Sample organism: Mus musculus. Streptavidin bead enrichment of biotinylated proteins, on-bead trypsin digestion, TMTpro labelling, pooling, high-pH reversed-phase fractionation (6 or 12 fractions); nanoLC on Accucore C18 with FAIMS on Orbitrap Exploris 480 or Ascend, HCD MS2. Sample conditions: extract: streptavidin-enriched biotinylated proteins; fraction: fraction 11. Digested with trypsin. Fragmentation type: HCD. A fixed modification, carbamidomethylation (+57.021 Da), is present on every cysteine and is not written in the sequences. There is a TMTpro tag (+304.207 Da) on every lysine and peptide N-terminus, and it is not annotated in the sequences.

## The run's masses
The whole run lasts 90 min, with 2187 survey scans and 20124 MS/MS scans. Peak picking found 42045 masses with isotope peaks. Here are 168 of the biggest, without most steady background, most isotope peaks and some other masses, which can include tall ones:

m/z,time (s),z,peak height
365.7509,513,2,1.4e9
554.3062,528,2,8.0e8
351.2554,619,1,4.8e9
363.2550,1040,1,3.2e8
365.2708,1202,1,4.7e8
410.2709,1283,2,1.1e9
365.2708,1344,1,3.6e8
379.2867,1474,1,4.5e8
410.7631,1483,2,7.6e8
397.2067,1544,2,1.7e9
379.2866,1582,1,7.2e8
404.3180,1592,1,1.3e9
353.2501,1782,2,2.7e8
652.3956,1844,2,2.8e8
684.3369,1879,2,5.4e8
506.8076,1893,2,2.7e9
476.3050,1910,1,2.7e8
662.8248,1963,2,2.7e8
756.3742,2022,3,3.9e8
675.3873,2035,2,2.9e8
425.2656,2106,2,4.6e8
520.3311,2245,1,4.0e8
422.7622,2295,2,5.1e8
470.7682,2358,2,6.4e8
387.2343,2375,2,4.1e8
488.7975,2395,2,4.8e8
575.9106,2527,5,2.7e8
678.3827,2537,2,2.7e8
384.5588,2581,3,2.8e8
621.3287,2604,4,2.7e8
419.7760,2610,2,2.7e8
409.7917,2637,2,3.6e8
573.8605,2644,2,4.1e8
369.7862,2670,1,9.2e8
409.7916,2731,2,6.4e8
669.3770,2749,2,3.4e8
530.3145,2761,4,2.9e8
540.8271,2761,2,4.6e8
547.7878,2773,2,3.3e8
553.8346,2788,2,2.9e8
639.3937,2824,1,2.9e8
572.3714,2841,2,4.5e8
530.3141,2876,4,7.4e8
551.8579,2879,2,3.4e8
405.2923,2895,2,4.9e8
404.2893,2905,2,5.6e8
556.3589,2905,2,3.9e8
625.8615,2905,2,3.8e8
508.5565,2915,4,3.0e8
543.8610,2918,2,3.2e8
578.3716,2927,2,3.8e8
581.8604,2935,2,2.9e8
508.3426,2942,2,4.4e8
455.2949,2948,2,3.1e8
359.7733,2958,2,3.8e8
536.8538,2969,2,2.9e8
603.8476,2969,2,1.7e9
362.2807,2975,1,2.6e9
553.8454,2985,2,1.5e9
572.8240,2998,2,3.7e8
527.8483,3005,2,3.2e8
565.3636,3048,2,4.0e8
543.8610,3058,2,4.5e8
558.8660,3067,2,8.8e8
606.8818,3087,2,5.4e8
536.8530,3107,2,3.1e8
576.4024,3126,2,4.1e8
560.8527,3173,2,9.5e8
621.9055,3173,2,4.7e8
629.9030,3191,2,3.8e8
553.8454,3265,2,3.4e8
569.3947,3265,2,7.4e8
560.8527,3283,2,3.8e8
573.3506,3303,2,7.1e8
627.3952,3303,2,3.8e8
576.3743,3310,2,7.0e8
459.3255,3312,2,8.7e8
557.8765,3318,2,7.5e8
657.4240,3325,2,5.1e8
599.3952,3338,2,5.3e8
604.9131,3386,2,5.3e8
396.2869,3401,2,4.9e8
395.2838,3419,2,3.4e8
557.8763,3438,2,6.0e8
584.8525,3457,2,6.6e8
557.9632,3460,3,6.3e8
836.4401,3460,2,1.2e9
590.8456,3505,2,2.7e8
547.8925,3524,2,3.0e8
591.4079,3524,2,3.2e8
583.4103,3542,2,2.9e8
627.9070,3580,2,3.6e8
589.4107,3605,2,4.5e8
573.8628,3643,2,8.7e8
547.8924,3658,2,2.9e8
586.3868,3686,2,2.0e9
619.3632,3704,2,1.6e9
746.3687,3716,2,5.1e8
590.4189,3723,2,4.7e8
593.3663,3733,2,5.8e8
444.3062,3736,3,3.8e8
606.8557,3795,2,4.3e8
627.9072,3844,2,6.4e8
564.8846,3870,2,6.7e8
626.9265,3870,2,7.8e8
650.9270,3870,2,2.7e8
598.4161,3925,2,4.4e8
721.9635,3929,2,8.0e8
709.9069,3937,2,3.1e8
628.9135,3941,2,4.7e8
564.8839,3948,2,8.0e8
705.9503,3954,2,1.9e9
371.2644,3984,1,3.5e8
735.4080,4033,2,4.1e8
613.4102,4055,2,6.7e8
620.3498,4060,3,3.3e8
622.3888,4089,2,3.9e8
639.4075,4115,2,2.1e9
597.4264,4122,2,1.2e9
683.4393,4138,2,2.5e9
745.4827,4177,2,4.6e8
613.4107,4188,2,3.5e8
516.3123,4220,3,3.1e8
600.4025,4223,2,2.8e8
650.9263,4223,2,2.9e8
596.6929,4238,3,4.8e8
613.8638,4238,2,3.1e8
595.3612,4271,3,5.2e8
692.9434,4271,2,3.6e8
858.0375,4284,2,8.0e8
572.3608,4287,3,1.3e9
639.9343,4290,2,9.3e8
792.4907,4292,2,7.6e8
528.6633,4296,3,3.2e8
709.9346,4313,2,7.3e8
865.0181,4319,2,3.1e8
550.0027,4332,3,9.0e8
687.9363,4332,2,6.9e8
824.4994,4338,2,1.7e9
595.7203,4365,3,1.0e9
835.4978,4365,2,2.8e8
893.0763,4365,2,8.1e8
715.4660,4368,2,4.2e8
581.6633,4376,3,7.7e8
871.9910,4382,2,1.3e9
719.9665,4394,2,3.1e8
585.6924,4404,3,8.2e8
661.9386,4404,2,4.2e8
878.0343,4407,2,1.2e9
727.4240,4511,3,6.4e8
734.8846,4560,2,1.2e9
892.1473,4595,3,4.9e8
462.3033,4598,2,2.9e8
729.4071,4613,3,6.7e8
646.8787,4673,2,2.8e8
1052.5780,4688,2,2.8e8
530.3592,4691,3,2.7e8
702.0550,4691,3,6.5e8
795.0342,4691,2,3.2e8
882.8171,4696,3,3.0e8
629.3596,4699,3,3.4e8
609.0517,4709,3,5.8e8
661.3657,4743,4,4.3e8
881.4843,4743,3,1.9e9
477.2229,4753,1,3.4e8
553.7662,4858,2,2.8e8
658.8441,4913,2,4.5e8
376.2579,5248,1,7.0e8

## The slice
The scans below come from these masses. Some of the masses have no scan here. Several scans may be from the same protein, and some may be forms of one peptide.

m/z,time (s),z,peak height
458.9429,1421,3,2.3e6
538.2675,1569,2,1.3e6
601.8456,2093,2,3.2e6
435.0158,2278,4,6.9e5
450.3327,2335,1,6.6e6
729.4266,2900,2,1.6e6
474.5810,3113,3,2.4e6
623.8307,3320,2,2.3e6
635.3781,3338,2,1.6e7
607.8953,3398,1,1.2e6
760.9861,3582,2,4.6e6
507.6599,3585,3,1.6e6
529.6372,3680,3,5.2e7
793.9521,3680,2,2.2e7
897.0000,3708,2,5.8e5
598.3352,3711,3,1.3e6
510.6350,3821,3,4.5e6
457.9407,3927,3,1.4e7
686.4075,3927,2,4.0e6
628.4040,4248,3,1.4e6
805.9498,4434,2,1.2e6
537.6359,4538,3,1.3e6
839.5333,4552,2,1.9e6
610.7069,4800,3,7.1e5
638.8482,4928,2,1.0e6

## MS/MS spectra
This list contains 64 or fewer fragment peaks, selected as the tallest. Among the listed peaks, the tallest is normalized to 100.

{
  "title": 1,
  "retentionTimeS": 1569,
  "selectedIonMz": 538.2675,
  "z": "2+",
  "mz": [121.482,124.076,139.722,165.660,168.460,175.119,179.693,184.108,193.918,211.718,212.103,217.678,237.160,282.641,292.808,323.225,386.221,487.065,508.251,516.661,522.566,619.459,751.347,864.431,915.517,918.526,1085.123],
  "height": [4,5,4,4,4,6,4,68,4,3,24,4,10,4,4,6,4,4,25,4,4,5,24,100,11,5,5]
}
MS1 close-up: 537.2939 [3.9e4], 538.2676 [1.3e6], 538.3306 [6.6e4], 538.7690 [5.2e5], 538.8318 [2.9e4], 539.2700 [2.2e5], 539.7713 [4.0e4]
ID: no reliable match

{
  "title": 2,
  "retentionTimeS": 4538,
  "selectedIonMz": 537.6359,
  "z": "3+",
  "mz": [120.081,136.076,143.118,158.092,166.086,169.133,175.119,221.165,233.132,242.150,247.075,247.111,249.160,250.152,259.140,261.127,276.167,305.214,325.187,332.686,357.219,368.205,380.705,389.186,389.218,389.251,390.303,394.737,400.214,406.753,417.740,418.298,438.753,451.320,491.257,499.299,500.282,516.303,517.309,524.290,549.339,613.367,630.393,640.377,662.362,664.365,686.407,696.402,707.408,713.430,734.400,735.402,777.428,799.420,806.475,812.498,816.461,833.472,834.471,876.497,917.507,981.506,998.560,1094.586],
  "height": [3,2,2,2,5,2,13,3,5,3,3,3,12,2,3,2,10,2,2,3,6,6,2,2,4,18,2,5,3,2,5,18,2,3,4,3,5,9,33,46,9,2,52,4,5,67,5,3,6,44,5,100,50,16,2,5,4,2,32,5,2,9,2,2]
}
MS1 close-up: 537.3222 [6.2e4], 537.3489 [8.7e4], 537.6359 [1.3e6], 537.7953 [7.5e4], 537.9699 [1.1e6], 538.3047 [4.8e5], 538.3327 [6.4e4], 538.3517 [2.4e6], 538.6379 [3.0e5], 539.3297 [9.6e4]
ID: LMDAVM(+15.99)LQLTR - 99%
Peak labels: b4 = 735.40; b3 = 664.37; y5 = 630.39; y6 = 777.43; y6-CH4SO = 713.43; y4 = 517.31; b5 = 834.47; b1 = 418.30; y3 = 389.25; y1 = 175.12; y2 = 276.17; precursor-CH4SO 3+ = 516.30; b2 = 549.34; b6 = 981.51; y6-CH4SO 2+ = 357.22; a4 = 707.41; y7-CH4SO = 812.50; internal-M(+15.99)L-CO = 233.13; y4-NH3 = 500.28; y7 = 876.50; b5-H2O = 816.46; y6 2+ = 389.22; y4-H2O = 499.30; internal-LQ = 242.15; internal-MD = 247.08; internal-VM(+15.99) = 247.11; y2-NH3 = 259.14; a5 = 806.48; internal-M(+15.99)LQ = 389.19; a1 = 390.30; y1-NH3 = 158.09; y9-CH4SO = 998.56; tag ion = 305.21; b6-CH4SO = 917.51; y7 2+ = 438.75; y5-NH3 = 613.37; y7-CH4SO 2+ = 406.75; y6-NH3 2+ = 380.71; b7 = 1094.59; internal-M(+15.99)L = 261.13; y4-H2O 2+ = 250.15

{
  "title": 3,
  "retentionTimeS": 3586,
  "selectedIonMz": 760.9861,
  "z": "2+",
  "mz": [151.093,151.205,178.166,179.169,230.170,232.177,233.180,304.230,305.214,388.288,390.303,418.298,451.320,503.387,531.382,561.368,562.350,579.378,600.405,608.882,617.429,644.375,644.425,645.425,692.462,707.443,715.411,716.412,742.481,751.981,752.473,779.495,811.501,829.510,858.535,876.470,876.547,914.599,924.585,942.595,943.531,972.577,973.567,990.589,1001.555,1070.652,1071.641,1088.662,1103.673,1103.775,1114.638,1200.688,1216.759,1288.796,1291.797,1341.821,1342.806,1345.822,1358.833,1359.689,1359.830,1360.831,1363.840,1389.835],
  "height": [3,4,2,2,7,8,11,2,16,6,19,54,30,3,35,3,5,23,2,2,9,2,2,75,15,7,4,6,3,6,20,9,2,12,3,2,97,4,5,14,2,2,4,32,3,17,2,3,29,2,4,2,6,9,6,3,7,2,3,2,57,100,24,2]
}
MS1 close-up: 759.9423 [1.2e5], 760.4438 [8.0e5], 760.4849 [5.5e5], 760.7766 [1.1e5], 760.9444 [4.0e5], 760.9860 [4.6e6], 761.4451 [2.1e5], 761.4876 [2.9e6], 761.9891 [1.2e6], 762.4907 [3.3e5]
ID: LLNPSLQK - 99%
Peak labels: y5 = 876.55; b3 = 645.43; b1 = 418.30; b2 = 531.38; y6 = 990.59; y1 = 451.32; y7 = 1103.67; y2 = 579.38; precursor-NH3 2+ = 752.47; a1 = 390.30; b7 = 1070.65; tag ion = 305.21; y3 = 692.46; b6 = 942.60; b5 = 829.51; y4 = 779.50; a3 = 617.43; precursor-H2O 2+ = 751.98; b6-H2O = 924.59; y2-NH3 = 562.35; a6 = 914.60; y6-NH3 = 973.57; b4 = 742.48; a2 = 503.39; y2-H2O = 561.37; y5-H2O = 858.54; b5-H2O = 811.50; y6-H2O = 972.58

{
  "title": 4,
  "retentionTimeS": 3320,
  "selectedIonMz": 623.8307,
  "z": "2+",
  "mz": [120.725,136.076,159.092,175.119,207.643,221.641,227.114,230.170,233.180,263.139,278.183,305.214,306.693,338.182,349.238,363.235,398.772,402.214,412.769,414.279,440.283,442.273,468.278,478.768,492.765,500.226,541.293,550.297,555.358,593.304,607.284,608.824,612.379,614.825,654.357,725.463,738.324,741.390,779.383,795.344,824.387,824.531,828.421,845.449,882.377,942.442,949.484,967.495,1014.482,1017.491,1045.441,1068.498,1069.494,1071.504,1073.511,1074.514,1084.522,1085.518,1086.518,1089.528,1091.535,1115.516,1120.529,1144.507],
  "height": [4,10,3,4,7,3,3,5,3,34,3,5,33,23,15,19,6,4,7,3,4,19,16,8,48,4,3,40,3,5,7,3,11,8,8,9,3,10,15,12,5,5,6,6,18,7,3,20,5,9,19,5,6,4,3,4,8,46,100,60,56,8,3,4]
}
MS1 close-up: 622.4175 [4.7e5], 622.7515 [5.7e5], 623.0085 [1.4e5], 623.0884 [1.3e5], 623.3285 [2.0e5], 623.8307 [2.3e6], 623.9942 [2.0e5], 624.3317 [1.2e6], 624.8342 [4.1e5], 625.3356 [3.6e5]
ID: YWSSRPF - 98%
Peak labels: b5 2+ = 492.77; y2 = 263.14; b5-NH3 = 967.50; b1 = 468.28; y6 = 779.38; Y immonium = 136.08; b3 = 741.39; precursor-H2O 2+ = 614.83; b2 = 654.36; b4 = 828.42; y5 = 593.30; tag ion = 305.21; a1 = 440.28; y3-NH3 = 402.21; W immonium = 159.09; b6 2+ = 541.29

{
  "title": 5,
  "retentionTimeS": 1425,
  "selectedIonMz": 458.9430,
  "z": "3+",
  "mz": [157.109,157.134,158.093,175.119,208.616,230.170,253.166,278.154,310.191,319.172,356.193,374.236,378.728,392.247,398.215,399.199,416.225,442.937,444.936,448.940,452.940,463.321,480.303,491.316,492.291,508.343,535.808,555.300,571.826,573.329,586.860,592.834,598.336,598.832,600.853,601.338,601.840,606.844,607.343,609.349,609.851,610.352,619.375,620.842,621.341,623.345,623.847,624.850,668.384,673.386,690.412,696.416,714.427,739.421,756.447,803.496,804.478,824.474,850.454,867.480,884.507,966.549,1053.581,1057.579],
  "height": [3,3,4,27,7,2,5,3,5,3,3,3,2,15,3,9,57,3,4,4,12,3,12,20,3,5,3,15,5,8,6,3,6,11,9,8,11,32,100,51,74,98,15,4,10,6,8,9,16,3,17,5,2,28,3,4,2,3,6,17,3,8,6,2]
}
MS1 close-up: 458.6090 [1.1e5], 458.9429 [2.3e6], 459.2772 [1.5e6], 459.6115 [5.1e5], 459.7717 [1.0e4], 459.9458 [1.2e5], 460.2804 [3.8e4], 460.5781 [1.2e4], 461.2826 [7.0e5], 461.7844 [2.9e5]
ID: SVQALRPGSR - 99%
Peak labels: y4 = 416.23; y7-NH3 = 739.42; y1 = 175.12; b2 = 491.32; b4 = 690.41; y8-NH3 = 867.48; y6-NH3 = 668.38; b1 = 392.25; b3 = 619.38; y5-NH3 = 555.30; precursor-H2O 3+ = 452.94; b6 2+ = 480.30; b9 2+ = 600.85; y4-NH3 = 399.20; y9-NH3 = 966.55; y4 2+ = 208.62; y1-NH3 = 158.09; b5 = 803.50; y9 2+ = 492.29; b4-NH3 = 673.39; y8 = 884.51; y3 = 319.17; y4-H2O = 398.22; y1-H2O = 157.11; a2 = 463.32; y7 = 756.45; y5-NH3 2+ = 278.15; y7 2+ = 378.73

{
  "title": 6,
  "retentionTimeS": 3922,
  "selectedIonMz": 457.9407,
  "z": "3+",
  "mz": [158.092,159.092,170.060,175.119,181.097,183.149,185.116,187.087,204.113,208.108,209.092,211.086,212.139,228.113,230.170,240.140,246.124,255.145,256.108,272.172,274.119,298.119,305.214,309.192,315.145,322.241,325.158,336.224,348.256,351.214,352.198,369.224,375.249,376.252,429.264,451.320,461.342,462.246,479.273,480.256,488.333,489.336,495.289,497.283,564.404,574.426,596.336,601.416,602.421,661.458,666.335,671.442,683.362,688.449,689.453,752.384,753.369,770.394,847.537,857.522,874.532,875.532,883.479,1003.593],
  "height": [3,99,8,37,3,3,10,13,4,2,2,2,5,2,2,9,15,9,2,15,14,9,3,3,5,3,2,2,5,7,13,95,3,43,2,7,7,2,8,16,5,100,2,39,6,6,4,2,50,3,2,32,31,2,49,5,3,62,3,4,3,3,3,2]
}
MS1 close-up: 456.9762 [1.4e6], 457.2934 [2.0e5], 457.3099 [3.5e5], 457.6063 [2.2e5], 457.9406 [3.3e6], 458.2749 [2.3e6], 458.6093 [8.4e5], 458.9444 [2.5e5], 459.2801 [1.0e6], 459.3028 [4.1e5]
ID: ALISWQPPR - 99%
Peak labels: b2 = 489.34; W immonium = 159.09; y3 = 369.22; y6 = 770.39; b3 = 602.42; b4 = 689.45; b1 = 376.25; y4 = 497.28; y1 = 175.12; b4-H2O = 671.44; y5 = 683.36; y4-NH3 = 480.26; y2 = 272.17; internal-SW-CO = 246.12; internal-SW = 274.12; y3-NH3 = 352.20; y3 2+ = 185.12; y2-NH3 = 255.15; y4-H2O = 479.27; a2 = 461.34; y3-H2O = 351.21; a3 = 574.43; internal-WQ = 315.15; a1 = 348.26; y6-H2O = 752.38; b5-H2O = 857.52; b5 = 875.53; tag ion = 305.21; y1-NH3 = 158.09; a5 = 847.54; y6-NH3 = 753.37; y7 = 883.48; a4 = 661.46; internal-SW-H2O = 256.11; y5-NH3 = 666.34; b6 = 1003.59

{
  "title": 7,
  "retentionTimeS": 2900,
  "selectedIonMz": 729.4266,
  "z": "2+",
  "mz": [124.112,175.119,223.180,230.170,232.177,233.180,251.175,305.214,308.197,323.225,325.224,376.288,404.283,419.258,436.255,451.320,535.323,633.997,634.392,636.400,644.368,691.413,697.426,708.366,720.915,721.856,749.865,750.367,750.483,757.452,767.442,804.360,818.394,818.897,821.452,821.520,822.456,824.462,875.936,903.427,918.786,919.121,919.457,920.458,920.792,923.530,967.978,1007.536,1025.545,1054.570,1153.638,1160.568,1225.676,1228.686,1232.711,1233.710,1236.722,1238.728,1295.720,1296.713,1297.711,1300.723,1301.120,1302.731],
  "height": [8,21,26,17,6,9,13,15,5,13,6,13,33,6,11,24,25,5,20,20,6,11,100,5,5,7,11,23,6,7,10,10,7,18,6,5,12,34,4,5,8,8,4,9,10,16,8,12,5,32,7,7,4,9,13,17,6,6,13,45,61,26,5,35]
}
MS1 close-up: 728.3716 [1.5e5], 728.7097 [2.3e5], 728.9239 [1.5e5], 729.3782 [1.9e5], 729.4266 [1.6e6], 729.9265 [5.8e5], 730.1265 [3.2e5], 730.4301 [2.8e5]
ID: VMVGMGQK - 99%
Peak labels: y5 = 824.46; b1 = 404.28; y7 = 1054.57; b2 = 535.32; y1 = 451.32; y3 = 636.40; b3 = 634.39; y6 = 923.53; tag ion = 305.21; a1 = 376.29; b5 = 822.46; b7 = 1007.54; b4 = 691.41; y4 = 767.44; precursor-NH3 2+ = 720.92

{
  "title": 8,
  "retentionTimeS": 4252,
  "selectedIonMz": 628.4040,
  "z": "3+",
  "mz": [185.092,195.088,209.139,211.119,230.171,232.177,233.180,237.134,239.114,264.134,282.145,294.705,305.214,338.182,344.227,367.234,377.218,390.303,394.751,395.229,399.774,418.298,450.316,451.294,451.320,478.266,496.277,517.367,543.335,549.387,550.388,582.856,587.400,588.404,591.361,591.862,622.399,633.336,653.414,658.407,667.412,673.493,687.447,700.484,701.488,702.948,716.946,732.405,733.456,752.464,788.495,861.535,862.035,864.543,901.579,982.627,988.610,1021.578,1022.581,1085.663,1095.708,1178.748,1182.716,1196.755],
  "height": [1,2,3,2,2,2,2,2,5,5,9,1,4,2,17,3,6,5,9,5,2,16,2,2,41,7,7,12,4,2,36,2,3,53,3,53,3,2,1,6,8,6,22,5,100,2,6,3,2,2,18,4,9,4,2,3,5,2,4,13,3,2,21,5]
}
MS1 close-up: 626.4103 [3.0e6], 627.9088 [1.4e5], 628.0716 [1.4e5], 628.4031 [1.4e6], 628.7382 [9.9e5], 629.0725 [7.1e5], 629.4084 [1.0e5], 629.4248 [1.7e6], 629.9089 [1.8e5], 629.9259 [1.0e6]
ID: IVAIPPSITHVK - 99%
Peak labels: b4 = 701.49; y8 2+ = 591.86; b3 = 588.40; y1 = 451.32; y2 = 550.39; y3 = 687.45; y8 = 1182.72; y4 = 788.50; y3 2+ = 344.23; b1 = 418.30; y7 = 1085.66; b2 = 517.37; internal-PPS = 282.15; y4 2+ = 394.75; b10 2+ = 667.41; internal-PPSIT = 496.28; b11 2+ = 716.95; b10-H2O 2+ = 658.41; a4 = 673.49; b9 = 1196.76; a1 = 390.30; y6 = 988.61; internal-TH = 239.11; internal-PPS-H2O = 264.13; internal-IPPS = 395.23; tag ion = 305.21; y7 2+ = 543.34; b8 = 1095.71; b7 = 982.63; precursor-H2O 3+ = 622.40; internal-HV-CO = 209.14; b9-H2O = 1178.75; internal-HV = 237.13; y5 = 901.58; internal-PPSITH = 633.34; y5 2+ = 451.29; y11 2+ = 733.46; internal-TH-CO = 211.12; internal-THV = 338.18; y8-H2O 2+ = 582.86; internal-PS = 185.09

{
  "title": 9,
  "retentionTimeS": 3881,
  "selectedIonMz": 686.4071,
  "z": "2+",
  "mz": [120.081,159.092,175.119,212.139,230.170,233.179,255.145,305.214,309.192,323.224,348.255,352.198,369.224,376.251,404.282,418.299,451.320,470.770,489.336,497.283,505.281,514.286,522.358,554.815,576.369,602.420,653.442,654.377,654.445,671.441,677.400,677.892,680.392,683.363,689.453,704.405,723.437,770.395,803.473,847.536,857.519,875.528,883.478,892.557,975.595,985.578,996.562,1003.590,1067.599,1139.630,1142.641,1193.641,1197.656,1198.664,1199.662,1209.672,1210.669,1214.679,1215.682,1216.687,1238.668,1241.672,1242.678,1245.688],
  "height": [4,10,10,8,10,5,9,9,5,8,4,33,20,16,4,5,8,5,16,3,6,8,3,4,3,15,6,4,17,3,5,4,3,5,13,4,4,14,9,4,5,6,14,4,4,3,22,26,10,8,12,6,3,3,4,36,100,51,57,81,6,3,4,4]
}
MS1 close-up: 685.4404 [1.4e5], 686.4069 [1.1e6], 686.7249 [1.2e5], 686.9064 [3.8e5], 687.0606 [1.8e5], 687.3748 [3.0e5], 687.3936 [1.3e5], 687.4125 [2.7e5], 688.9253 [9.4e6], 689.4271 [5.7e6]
The same neutral mass as scan 6, at another charge. The peaks in common include scan 6's b5, b6, y1, y3, y4, y5, y6 and y7.
ID: ALISWQPPR - 99%
Peak labels: y3-NH3 = 352.20; b6 = 1003.59; y8 = 996.56; y3 = 369.22; b1 = 376.25; b2 = 489.34; b3 = 602.42; y6 = 770.40; y7 = 883.48; b4 = 689.45; W immonium = 159.09; y1 = 175.12; y2-NH3 = 255.15; tag ion = 305.21; b5 = 875.53; b5-H2O = 857.52; precursor-H2O 2+ = 677.40; y5 = 683.36; a5 = 847.54; a6 = 975.60; a1 = 348.26; precursor-NH3 2+ = 677.89; b4-H2O = 671.44; b6-H2O = 985.58; y4 = 497.28

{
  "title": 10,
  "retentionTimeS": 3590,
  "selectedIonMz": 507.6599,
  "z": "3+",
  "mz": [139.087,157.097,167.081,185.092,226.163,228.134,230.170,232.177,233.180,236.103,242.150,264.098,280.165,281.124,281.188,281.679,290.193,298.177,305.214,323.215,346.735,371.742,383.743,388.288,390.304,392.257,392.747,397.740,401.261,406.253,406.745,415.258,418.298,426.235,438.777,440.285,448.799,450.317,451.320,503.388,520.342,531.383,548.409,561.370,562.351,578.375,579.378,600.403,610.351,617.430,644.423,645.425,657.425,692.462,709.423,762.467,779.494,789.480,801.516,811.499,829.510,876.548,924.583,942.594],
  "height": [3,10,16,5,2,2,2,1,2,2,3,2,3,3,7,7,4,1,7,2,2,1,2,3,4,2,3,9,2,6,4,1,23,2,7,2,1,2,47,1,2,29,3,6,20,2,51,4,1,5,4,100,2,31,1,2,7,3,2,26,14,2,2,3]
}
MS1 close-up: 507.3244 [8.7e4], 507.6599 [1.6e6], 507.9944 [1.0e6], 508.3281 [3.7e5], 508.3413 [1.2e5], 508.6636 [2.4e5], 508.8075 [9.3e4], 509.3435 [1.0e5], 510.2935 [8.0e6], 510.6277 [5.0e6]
The same neutral mass as scan 3, at another charge and at about the same time. Recurring here: scan 3's b3, b5, b6, y1, y2, y3, y4 and y5.
ID: LLNPSLQK - 99%
Peak labels: b3 = 645.43; y2 = 579.38; y1 = 451.32; y3 = 692.46; b2 = 531.38; b5-H2O = 811.50; b1 = 418.30; y2-NH3 = 562.35; internal-PS-H2O = 167.08; b5 = 829.51; internal-PS-CO = 157.10; y5 2+ = 438.78; y4 = 779.49; y2-NH3 2+ = 281.68; tag ion = 305.21; y2-H2O = 561.37; a3 = 617.43; internal-PS = 185.09; a1 = 390.30; y2 2+ = 290.19; internal-LQ = 242.15; internal-PSL-H2O = 280.17; b6 = 942.59; a5 = 801.52; internal-LN = 228.13; y3 2+ = 346.74; y4-NH3 = 762.47; y5 = 876.55; b6-H2O = 924.58; internal-PSLQ = 426.24; y1 2+ = 226.16; internal-PSL = 298.18; a2 = 503.39

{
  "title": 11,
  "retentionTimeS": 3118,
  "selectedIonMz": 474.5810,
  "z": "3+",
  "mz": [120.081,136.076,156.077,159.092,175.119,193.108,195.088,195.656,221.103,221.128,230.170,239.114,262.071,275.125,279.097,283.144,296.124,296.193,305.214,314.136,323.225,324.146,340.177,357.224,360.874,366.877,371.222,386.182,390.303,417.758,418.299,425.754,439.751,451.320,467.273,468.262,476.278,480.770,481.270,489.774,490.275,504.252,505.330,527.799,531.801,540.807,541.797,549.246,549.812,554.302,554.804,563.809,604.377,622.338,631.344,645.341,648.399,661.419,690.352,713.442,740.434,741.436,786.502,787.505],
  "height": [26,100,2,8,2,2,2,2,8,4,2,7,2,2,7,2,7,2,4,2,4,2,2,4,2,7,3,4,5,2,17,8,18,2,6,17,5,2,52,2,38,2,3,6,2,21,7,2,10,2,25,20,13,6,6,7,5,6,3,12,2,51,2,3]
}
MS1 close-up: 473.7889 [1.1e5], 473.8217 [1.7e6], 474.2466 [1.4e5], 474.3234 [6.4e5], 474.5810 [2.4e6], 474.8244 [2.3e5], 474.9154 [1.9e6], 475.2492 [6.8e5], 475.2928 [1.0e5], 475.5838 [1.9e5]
ID: IWHHTFYN - 99%
Peak labels: Y immonium = 136.08; b5-H2O 2+ = 481.27; b3 = 741.44; b5 2+ = 490.28; F immonium = 120.08; b6-H2O 2+ = 554.80; b6 2+ = 563.81; b4 2+ = 439.75; b1 = 418.30; b2 = 604.38; a3 = 713.44; W immonium = 159.09; internal-HT-H2O = 221.10; y2-NH3 = 279.10; y2 = 296.12; b7 2+ = 645.34; internal-HT = 239.11; a1 = 390.30; tag ion = 305.21; internal-HTF = 386.18; b3 2+ = 371.22; internal-WH = 324.15; internal-HH = 275.13; internal-HTFY = 549.25

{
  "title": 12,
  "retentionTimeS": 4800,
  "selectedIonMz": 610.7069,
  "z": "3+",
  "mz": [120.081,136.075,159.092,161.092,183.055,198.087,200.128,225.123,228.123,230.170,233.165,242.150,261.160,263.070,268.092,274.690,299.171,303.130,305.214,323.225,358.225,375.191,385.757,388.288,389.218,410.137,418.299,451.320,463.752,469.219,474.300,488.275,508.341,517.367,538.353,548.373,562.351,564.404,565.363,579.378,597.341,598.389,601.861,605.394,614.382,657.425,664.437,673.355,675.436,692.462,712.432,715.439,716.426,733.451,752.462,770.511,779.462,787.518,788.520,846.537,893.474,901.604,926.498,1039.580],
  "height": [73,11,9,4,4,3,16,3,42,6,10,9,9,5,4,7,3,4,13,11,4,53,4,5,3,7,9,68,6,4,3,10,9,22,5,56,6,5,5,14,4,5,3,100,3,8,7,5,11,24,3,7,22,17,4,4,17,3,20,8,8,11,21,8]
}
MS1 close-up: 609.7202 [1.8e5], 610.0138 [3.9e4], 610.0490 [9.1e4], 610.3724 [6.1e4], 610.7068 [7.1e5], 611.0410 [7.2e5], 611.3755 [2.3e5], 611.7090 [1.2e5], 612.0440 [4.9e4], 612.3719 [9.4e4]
ID: LVFDM(+15.99)LVLQK - 99%
Peak labels: F immonium = 120.08; y1 = 451.32; y3 = 692.46; b2 = 517.37; b5 = 926.50; b4 = 779.46; y2 = 579.38; tag ion = 305.21; y3-NH3 = 675.44; b1 = 418.30; b6 = 1039.58; internal-FDM(+15.99) = 410.14; b3 = 664.44; y2-NH3 = 562.35

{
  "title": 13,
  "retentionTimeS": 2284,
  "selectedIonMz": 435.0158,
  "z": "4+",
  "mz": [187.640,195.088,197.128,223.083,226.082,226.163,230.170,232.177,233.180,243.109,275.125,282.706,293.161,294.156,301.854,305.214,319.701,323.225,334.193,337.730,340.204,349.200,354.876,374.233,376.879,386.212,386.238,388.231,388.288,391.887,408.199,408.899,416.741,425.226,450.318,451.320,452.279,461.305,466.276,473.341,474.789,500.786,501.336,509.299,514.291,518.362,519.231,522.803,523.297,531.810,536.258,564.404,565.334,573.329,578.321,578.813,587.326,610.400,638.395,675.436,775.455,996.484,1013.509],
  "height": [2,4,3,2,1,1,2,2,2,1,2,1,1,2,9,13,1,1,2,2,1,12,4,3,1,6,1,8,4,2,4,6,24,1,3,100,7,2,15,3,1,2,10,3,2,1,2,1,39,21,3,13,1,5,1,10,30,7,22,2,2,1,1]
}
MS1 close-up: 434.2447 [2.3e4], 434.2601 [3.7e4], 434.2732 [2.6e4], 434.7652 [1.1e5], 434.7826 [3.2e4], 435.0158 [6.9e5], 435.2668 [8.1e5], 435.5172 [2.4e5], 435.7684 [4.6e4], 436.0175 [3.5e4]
ID: PVHHGVNQLK - 99%
Peak labels: y1 = 451.32; b7 2+ = 523.30; b8 2+ = 587.33; b5 2+ = 416.74; b3 = 638.40; b6 2+ = 466.28; y2 = 564.40; tag ion = 305.21; b7 3+ = 349.20; b2 = 501.34; b8-NH3 2+ = 578.81; b4 2+ = 388.23; a3 = 610.40; internal-HG = 195.09; internal-HGVN = 408.20; a2 = 473.34; b8 3+ = 391.89; b7-H2O 2+ = 514.29; b4 = 775.46; y3-NH3 = 675.44; internal-HH = 275.13; internal-HGV = 294.16; b3 2+ = 319.70; internal-NQ = 243.11; b8-H2O 2+ = 578.32; y1 2+ = 226.16; y2 2+ = 282.71

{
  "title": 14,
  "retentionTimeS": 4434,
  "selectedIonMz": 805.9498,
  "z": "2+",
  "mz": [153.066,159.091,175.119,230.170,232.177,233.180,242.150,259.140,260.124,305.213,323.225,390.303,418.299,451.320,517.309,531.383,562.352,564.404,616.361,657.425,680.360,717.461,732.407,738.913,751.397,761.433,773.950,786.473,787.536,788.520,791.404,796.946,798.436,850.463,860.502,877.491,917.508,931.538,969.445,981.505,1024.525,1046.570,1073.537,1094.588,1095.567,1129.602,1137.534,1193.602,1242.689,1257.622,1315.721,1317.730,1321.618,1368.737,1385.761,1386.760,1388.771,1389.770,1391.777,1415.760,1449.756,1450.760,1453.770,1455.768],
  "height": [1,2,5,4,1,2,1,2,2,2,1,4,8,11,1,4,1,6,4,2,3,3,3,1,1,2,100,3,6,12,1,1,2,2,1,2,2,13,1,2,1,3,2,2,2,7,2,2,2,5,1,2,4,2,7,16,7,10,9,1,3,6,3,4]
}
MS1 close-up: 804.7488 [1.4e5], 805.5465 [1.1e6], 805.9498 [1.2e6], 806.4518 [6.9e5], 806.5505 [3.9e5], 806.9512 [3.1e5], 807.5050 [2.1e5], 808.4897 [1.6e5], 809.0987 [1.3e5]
Same neutral mass as scan 2, at another charge, but 2 min earlier. A modification may sit on another residue here, which would move the fragments between the two sites. The peaks in common include that scan's b1, b6, b7, y1 and y4.
ID: LM(+15.99)DAVMLQLTR - 99%
Peak labels: precursor-CH4SO 2+ = 773.95; y8 = 931.54; b1 = 418.30; y10-CH4SO = 1129.60; y1 = 175.12; a1 = 390.30; b3-CH4SO = 616.36; b5-CH4SO = 786.47; b3 = 680.36; y9 = 1046.57; tag ion = 305.21; b5 = 850.46; b6 = 981.51; y2-NH3 = 259.14; b9-H2O = 1317.73; b6-CH4SO = 917.51; y10 = 1193.60; b7 = 1094.59; y6 = 761.43; precursor-H2O 2+ = 796.95; b4 = 751.40; y4 = 517.31; y7 = 860.50

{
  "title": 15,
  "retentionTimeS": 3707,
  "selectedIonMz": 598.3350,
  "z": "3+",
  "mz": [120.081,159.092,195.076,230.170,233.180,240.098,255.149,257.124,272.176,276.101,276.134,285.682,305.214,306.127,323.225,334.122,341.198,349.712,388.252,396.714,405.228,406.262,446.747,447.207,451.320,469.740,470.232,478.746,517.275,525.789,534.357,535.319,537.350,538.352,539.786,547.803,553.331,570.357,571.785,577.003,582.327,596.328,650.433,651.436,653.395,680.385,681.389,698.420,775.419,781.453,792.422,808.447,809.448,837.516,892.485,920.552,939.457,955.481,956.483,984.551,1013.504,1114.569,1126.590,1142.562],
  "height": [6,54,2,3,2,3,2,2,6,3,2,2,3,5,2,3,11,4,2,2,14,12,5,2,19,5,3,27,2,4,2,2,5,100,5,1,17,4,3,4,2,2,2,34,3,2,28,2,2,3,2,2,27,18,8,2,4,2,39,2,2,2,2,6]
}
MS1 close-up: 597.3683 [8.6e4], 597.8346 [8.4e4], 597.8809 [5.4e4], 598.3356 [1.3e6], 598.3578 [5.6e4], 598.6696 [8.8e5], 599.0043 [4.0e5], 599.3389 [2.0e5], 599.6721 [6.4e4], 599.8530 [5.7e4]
ID: TFQQM(+15.99)WISK - 99%
Peak labels: y2 = 538.35; W immonium = 159.09; b5 = 956.48; y3 = 651.44; b3 = 681.39; b4 = 809.45; y1 = 451.32; y4 = 837.52; b2 = 553.33; b1 = 406.26; b5-CH4SO = 892.49; F immonium = 120.08; b6 = 1142.56; internal-M(+15.99)W-CO = 306.13; precursor-CH4SO 3+ = 577.00; b5-NH3 = 939.46; a3 = 653.40; internal-QM(+15.99) = 276.10; a4 = 781.45; tag ion = 305.21; internal-M(+15.99)W = 334.12; b4-NH3 = 792.42; y5 = 984.55; internal-QQ = 257.12; internal-M(+15.99)WI = 447.21; internal-FQ = 276.13; a6 = 1114.57; b2-H2O = 535.32; y5-CH4SO = 920.55; y6-H2O 2+ = 547.80

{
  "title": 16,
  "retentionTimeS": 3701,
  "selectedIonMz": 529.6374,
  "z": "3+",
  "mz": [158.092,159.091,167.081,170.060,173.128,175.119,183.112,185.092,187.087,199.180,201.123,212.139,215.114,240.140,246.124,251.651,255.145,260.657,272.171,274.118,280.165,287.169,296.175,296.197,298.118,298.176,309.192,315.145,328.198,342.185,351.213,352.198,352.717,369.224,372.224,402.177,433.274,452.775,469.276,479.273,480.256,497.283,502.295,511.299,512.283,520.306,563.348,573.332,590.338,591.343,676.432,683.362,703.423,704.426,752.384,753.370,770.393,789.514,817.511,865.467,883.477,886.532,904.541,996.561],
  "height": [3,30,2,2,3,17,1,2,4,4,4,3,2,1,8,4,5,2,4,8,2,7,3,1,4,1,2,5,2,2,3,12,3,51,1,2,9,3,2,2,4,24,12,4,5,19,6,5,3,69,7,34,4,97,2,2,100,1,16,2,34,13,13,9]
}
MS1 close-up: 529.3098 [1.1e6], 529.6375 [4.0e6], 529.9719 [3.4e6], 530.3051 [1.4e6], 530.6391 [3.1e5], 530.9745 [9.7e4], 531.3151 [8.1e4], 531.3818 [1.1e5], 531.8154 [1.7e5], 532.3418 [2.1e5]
Against scan 6, this peptide measures about 215.09 Da heavier. The peaks in common include that scan's y1, y2, y3, y4, y5, y6 and y7. Moved by the same mass: scan 6's b1 to 591.34 (b3 here), b2 to 704.43 (b4 here), b3 to 817.51 (b5 here), b4 to 904.54 (b6 here).
ID: QSALISWQPPR - 99%
Peak labels: y6 = 770.39; b4 = 704.43; b3 = 591.34; y3 = 369.22; y5 = 683.36; y7 = 883.48; W immonium = 159.09; y4 = 497.28; b2 = 520.31; y1 = 175.12; b5 = 817.51; b6-H2O = 886.53; b6 = 904.54; y3-NH3 = 352.20; b2-H2O = 502.30; y8 = 996.56; b1 = 433.27; internal-SW = 274.12; internal-SW-CO = 246.12; a4 = 676.43; a3 = 563.35; y2-NH3 = 255.15; internal-WQ = 315.15; b3-H2O = 573.33; internal-IS = 201.12; y2 = 272.17; y4-NH3 = 480.26; y3-H2O = 351.21; y1-NH3 = 158.09; internal-IS-CO = 173.13; internal-SWQ = 402.18; y6-H2O = 752.38; y5 2+ = 342.19; y4-H2O = 479.27; y6-NH3 = 753.37; y7-H2O = 865.47; a5 = 789.51; internal-IS-H2O = 183.11

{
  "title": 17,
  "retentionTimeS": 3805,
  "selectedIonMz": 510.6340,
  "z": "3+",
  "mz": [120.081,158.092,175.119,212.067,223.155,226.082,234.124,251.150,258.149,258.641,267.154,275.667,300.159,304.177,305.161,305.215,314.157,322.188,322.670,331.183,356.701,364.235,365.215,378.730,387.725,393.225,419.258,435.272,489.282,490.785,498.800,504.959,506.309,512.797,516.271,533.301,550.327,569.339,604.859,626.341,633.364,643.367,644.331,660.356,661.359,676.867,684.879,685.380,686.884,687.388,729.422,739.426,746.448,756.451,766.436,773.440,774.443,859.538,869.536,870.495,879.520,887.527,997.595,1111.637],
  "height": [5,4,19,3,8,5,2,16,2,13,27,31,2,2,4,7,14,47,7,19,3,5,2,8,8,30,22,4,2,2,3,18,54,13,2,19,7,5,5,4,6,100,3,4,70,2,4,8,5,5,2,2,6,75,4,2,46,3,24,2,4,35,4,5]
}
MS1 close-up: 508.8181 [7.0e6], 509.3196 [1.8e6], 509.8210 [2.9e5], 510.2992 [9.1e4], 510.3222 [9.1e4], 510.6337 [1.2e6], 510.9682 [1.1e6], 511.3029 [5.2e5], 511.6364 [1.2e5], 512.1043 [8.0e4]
ID: NNQLLHLAFR - 99%
Peak labels: y5 = 643.37; y6 = 756.45; b3 = 661.36; y4 = 506.31; y2 = 322.19; b4 = 774.44; b5 = 887.53; y3 = 393.23; y7 = 869.54; b1 = 419.26; y1 = 175.12; b2 = 533.30; precursor-NH3 3+ = 504.96; internal-LH = 251.15; b6 2+ = 512.80; y6 2+ = 378.73; internal-LH-CO = 223.16; tag ion = 305.22; a4 = 746.45; a3 = 633.36; F immonium = 120.08; b7 2+ = 569.34; y9 = 1111.64; b8 2+ = 604.86; internal-LLH = 364.24; y7 2+ = 435.27; y5-NH3 = 626.34; y1-NH3 = 158.09; y8 = 997.60; y2-NH3 = 305.16; a5 = 859.54; b3-NH3 = 644.33; b2-NH3 = 516.27; b5-NH3 = 870.50; y4-NH3 = 489.28; y8-NH3 2+ = 490.79; y2-H2O = 304.18; y6-NH3 = 739.43

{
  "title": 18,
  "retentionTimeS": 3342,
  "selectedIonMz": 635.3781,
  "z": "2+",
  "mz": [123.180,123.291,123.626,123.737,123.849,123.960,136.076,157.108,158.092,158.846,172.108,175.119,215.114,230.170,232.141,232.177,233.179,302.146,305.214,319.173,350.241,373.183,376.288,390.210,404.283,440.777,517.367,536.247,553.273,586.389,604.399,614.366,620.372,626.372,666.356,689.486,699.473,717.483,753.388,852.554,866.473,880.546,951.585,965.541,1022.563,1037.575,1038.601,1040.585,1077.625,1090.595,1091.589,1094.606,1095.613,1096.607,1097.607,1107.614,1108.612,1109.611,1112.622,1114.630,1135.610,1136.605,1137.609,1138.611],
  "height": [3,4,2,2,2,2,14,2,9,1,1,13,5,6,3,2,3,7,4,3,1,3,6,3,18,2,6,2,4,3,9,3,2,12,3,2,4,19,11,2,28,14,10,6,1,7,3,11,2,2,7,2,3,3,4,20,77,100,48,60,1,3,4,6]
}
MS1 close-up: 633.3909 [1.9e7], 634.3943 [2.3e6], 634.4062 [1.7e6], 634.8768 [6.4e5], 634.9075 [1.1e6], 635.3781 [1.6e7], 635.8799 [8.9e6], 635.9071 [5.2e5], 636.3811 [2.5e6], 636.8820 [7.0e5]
ID: VLSLYASGR - 99%
Peak labels: y8 = 866.47; b4 = 717.48; b1 = 404.28; Y immonium = 136.08; b5 = 880.55; y1 = 175.12; precursor-H2O 2+ = 626.37; y7 = 753.39; b6 = 951.59; y1-NH3 = 158.09; b3 = 604.40; y3-NH3 = 302.15; b2 = 517.37; a1 = 376.29; y2-NH3 = 215.11; b4-H2O = 699.47; tag ion = 305.21; y5 = 553.27; y6 = 666.36; y4-NH3 = 373.18; y3 = 319.17; y4 = 390.21; b3-H2O = 586.39; y2 = 232.14; a5 = 852.55; y5-NH3 = 536.25; b8-H2O = 1077.63; a4 = 689.49; y1-H2O = 157.11

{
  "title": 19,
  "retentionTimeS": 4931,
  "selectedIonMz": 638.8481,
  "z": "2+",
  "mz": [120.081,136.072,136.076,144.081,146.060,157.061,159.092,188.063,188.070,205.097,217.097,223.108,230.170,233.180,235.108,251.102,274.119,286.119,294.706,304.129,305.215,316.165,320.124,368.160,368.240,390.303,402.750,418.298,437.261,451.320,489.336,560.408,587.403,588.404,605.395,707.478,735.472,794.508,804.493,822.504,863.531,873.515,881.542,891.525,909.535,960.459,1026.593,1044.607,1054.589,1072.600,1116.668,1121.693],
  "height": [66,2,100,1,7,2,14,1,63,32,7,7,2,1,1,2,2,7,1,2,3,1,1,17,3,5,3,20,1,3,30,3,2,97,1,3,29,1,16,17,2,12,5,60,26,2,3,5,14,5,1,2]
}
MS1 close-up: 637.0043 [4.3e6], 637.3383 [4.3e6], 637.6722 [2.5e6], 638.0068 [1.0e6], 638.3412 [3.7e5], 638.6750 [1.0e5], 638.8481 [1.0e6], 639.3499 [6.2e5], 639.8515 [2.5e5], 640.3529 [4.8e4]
ID: IAVFSSYW - 99%
Peak labels: Y immonium = 136.08; b3 = 588.40; F immonium = 120.08; b6-H2O = 891.53; y1 = 205.10; b2 = 489.34; b4 = 735.47; b6 = 909.54; b1 = 418.30; b5 = 822.50; y2 = 368.16; b5-H2O = 804.49; W immonium = 159.09; b7-H2O = 1054.59; internal-FS-H2O = 217.10; internal-SY-CO = 223.11; b7 = 1072.60; a7 = 1044.61; a1 = 390.30; a6 = 881.54; a4 = 707.48; tag ion = 305.22; a3 = 560.41; internal-SY = 251.10; a5 = 794.51; internal-FS = 235.11

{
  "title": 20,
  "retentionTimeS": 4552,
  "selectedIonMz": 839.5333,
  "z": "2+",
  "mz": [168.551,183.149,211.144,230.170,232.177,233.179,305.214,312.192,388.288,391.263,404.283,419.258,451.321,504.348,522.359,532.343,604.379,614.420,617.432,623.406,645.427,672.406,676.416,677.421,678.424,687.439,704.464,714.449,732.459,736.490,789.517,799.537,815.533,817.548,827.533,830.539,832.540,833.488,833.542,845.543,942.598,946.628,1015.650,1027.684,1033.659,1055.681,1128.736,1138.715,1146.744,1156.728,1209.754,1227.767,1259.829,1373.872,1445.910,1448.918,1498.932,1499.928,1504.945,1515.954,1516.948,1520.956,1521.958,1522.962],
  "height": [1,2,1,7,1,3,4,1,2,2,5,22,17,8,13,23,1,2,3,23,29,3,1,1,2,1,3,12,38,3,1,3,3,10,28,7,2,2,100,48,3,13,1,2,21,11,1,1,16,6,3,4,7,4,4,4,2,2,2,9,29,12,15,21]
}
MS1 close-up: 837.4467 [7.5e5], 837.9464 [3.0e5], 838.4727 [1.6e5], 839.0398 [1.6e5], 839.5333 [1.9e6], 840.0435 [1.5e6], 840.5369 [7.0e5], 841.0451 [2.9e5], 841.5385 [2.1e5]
ID: NILSLPITAK - 90%
Peak labels: y5 = 833.54; b5 = 845.54; b4 = 732.46; b3 = 645.43; b5-H2O = 827.53; b2 = 532.34; y3 = 623.41; b1 = 419.26; y7 = 1033.66; y1 = 451.32; y8 = 1146.74; y6 = 946.63; y2 = 522.36; b4-H2O = 714.45; b7 = 1055.68; a5 = 817.55; a2 = 504.35; precursor-H2O 2+ = 830.54; y9 = 1259.83; b8 = 1156.73; b9 = 1227.77; tag ion = 305.21; y5-H2O = 815.53; b9-H2O = 1209.75; y4 = 736.49; a4 = 704.46; b6 = 942.60; a3 = 617.43; a1 = 391.26; internal-LP-CO = 183.15; a7 = 1027.68; b8-H2O = 1138.72; y8-H2O = 1128.74; internal-PIT = 312.19; y7-H2O = 1015.65; internal-LP = 211.14

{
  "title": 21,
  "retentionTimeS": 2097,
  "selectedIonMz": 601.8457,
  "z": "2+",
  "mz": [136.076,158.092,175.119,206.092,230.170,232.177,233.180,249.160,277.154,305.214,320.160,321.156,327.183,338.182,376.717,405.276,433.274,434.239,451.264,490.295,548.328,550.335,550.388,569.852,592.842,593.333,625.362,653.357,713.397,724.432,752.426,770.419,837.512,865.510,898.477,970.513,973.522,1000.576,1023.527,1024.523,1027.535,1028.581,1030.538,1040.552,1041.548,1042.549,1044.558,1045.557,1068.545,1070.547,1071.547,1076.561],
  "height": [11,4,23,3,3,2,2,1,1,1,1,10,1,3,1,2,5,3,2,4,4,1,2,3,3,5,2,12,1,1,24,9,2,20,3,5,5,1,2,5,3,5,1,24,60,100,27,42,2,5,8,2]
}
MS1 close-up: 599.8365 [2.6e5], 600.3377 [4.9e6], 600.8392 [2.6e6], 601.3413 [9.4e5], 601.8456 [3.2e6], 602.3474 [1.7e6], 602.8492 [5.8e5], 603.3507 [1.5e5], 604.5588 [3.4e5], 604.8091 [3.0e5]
ID: QGYVIYR - 99%
Peak labels: b4 = 752.43; y1 = 175.12; b5 = 865.51; b3 = 653.36; Y immonium = 136.08; y2-NH3 = 321.16; y6 = 770.42; b6 = 1028.58; b1 = 433.27; precursor-NH3 2+ = 593.33; b2 = 490.30; y1-NH3 = 158.09; y2 = 338.18; y3-NH3 = 434.24; precursor-H2O 2+ = 592.84; a3 = 625.36; y3 = 451.26; a1 = 405.28; a5 = 837.51; a4 = 724.43; internal-GYV = 320.16; y4 = 550.34; y5 = 713.40; a6 = 1000.58; tag ion = 305.21

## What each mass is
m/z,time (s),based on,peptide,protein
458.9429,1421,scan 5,SVQALRPGSR,Tnr
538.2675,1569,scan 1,unknown,-
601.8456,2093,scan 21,QGYVIYR,Rpl15
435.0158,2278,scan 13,PVHHGVNQLK,Rpl15
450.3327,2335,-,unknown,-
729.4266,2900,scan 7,VMVGMGQK,Actg1 (or a close relative)
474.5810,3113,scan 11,IWHHTFYN,Actg1 (or a close relative)
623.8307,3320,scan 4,YWSSRPF,Rogdi
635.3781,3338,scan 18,VLSLYASGR,Actg1 (or a close relative)
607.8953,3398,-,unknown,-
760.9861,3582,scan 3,LLNPSLQK,Xpo5
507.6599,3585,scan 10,LLNPSLQK,Xpo5
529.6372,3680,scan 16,QSALISWQPPR,Tnr
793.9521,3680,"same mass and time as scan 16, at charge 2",QSALISWQPPR,Tnr
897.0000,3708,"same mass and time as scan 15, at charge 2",TFQQM(+15.99)WISK,Actg1 (or a close relative)
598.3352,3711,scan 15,TFQQM(+15.99)WISK,Actg1 (or a close relative)
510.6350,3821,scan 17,NNQLLHLAFR,Rogdi
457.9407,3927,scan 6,ALISWQPPR,Tnr
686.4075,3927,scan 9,ALISWQPPR,Tnr
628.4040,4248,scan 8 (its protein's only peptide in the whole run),IVAIPPSITHVK,Lrrc8d (rests on one peptide)
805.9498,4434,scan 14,LM(+15.99)DAVMLQLTR,Rogdi
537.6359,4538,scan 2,LMDAVM(+15.99)LQLTR,Rogdi
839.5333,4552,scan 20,NILSLPITAK,Tnr
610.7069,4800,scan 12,LVFDM(+15.99)LVLQK,Xpo4
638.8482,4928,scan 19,IAVFSSYW,Rogdi

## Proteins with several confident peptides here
- Scans 2, 4, 14, 17 and 19: 4 peptides of Protein rogdi homolog (Rogdi, Q3TDK6). These scans cover residues 94-103, 145-155 and 275-287 of its 287 residues.
- Scans 5, 6, 9, 16 and 20: 4 peptides of Tenascin-R (Tnr, Q8BYI9). These scans cover residues 401-410, 560-569 and 1055-1065 of its 1358 residues.
- Scans 7, 11, 15 and 18: 4 peptides of Actin, cytoplasmic 2 (Actg1, P63260). These scans cover residues 43-50, 85-92, 139-147 and 351-359 of its 375 residues. Each could also come from a close relative.
- Scans 13 and 21: 2 peptides of Large ribosomal subunit protein eL15 (Rpl15, Q9CZM2). These scans cover residues 57-63 and 84-93 of its 204 residues.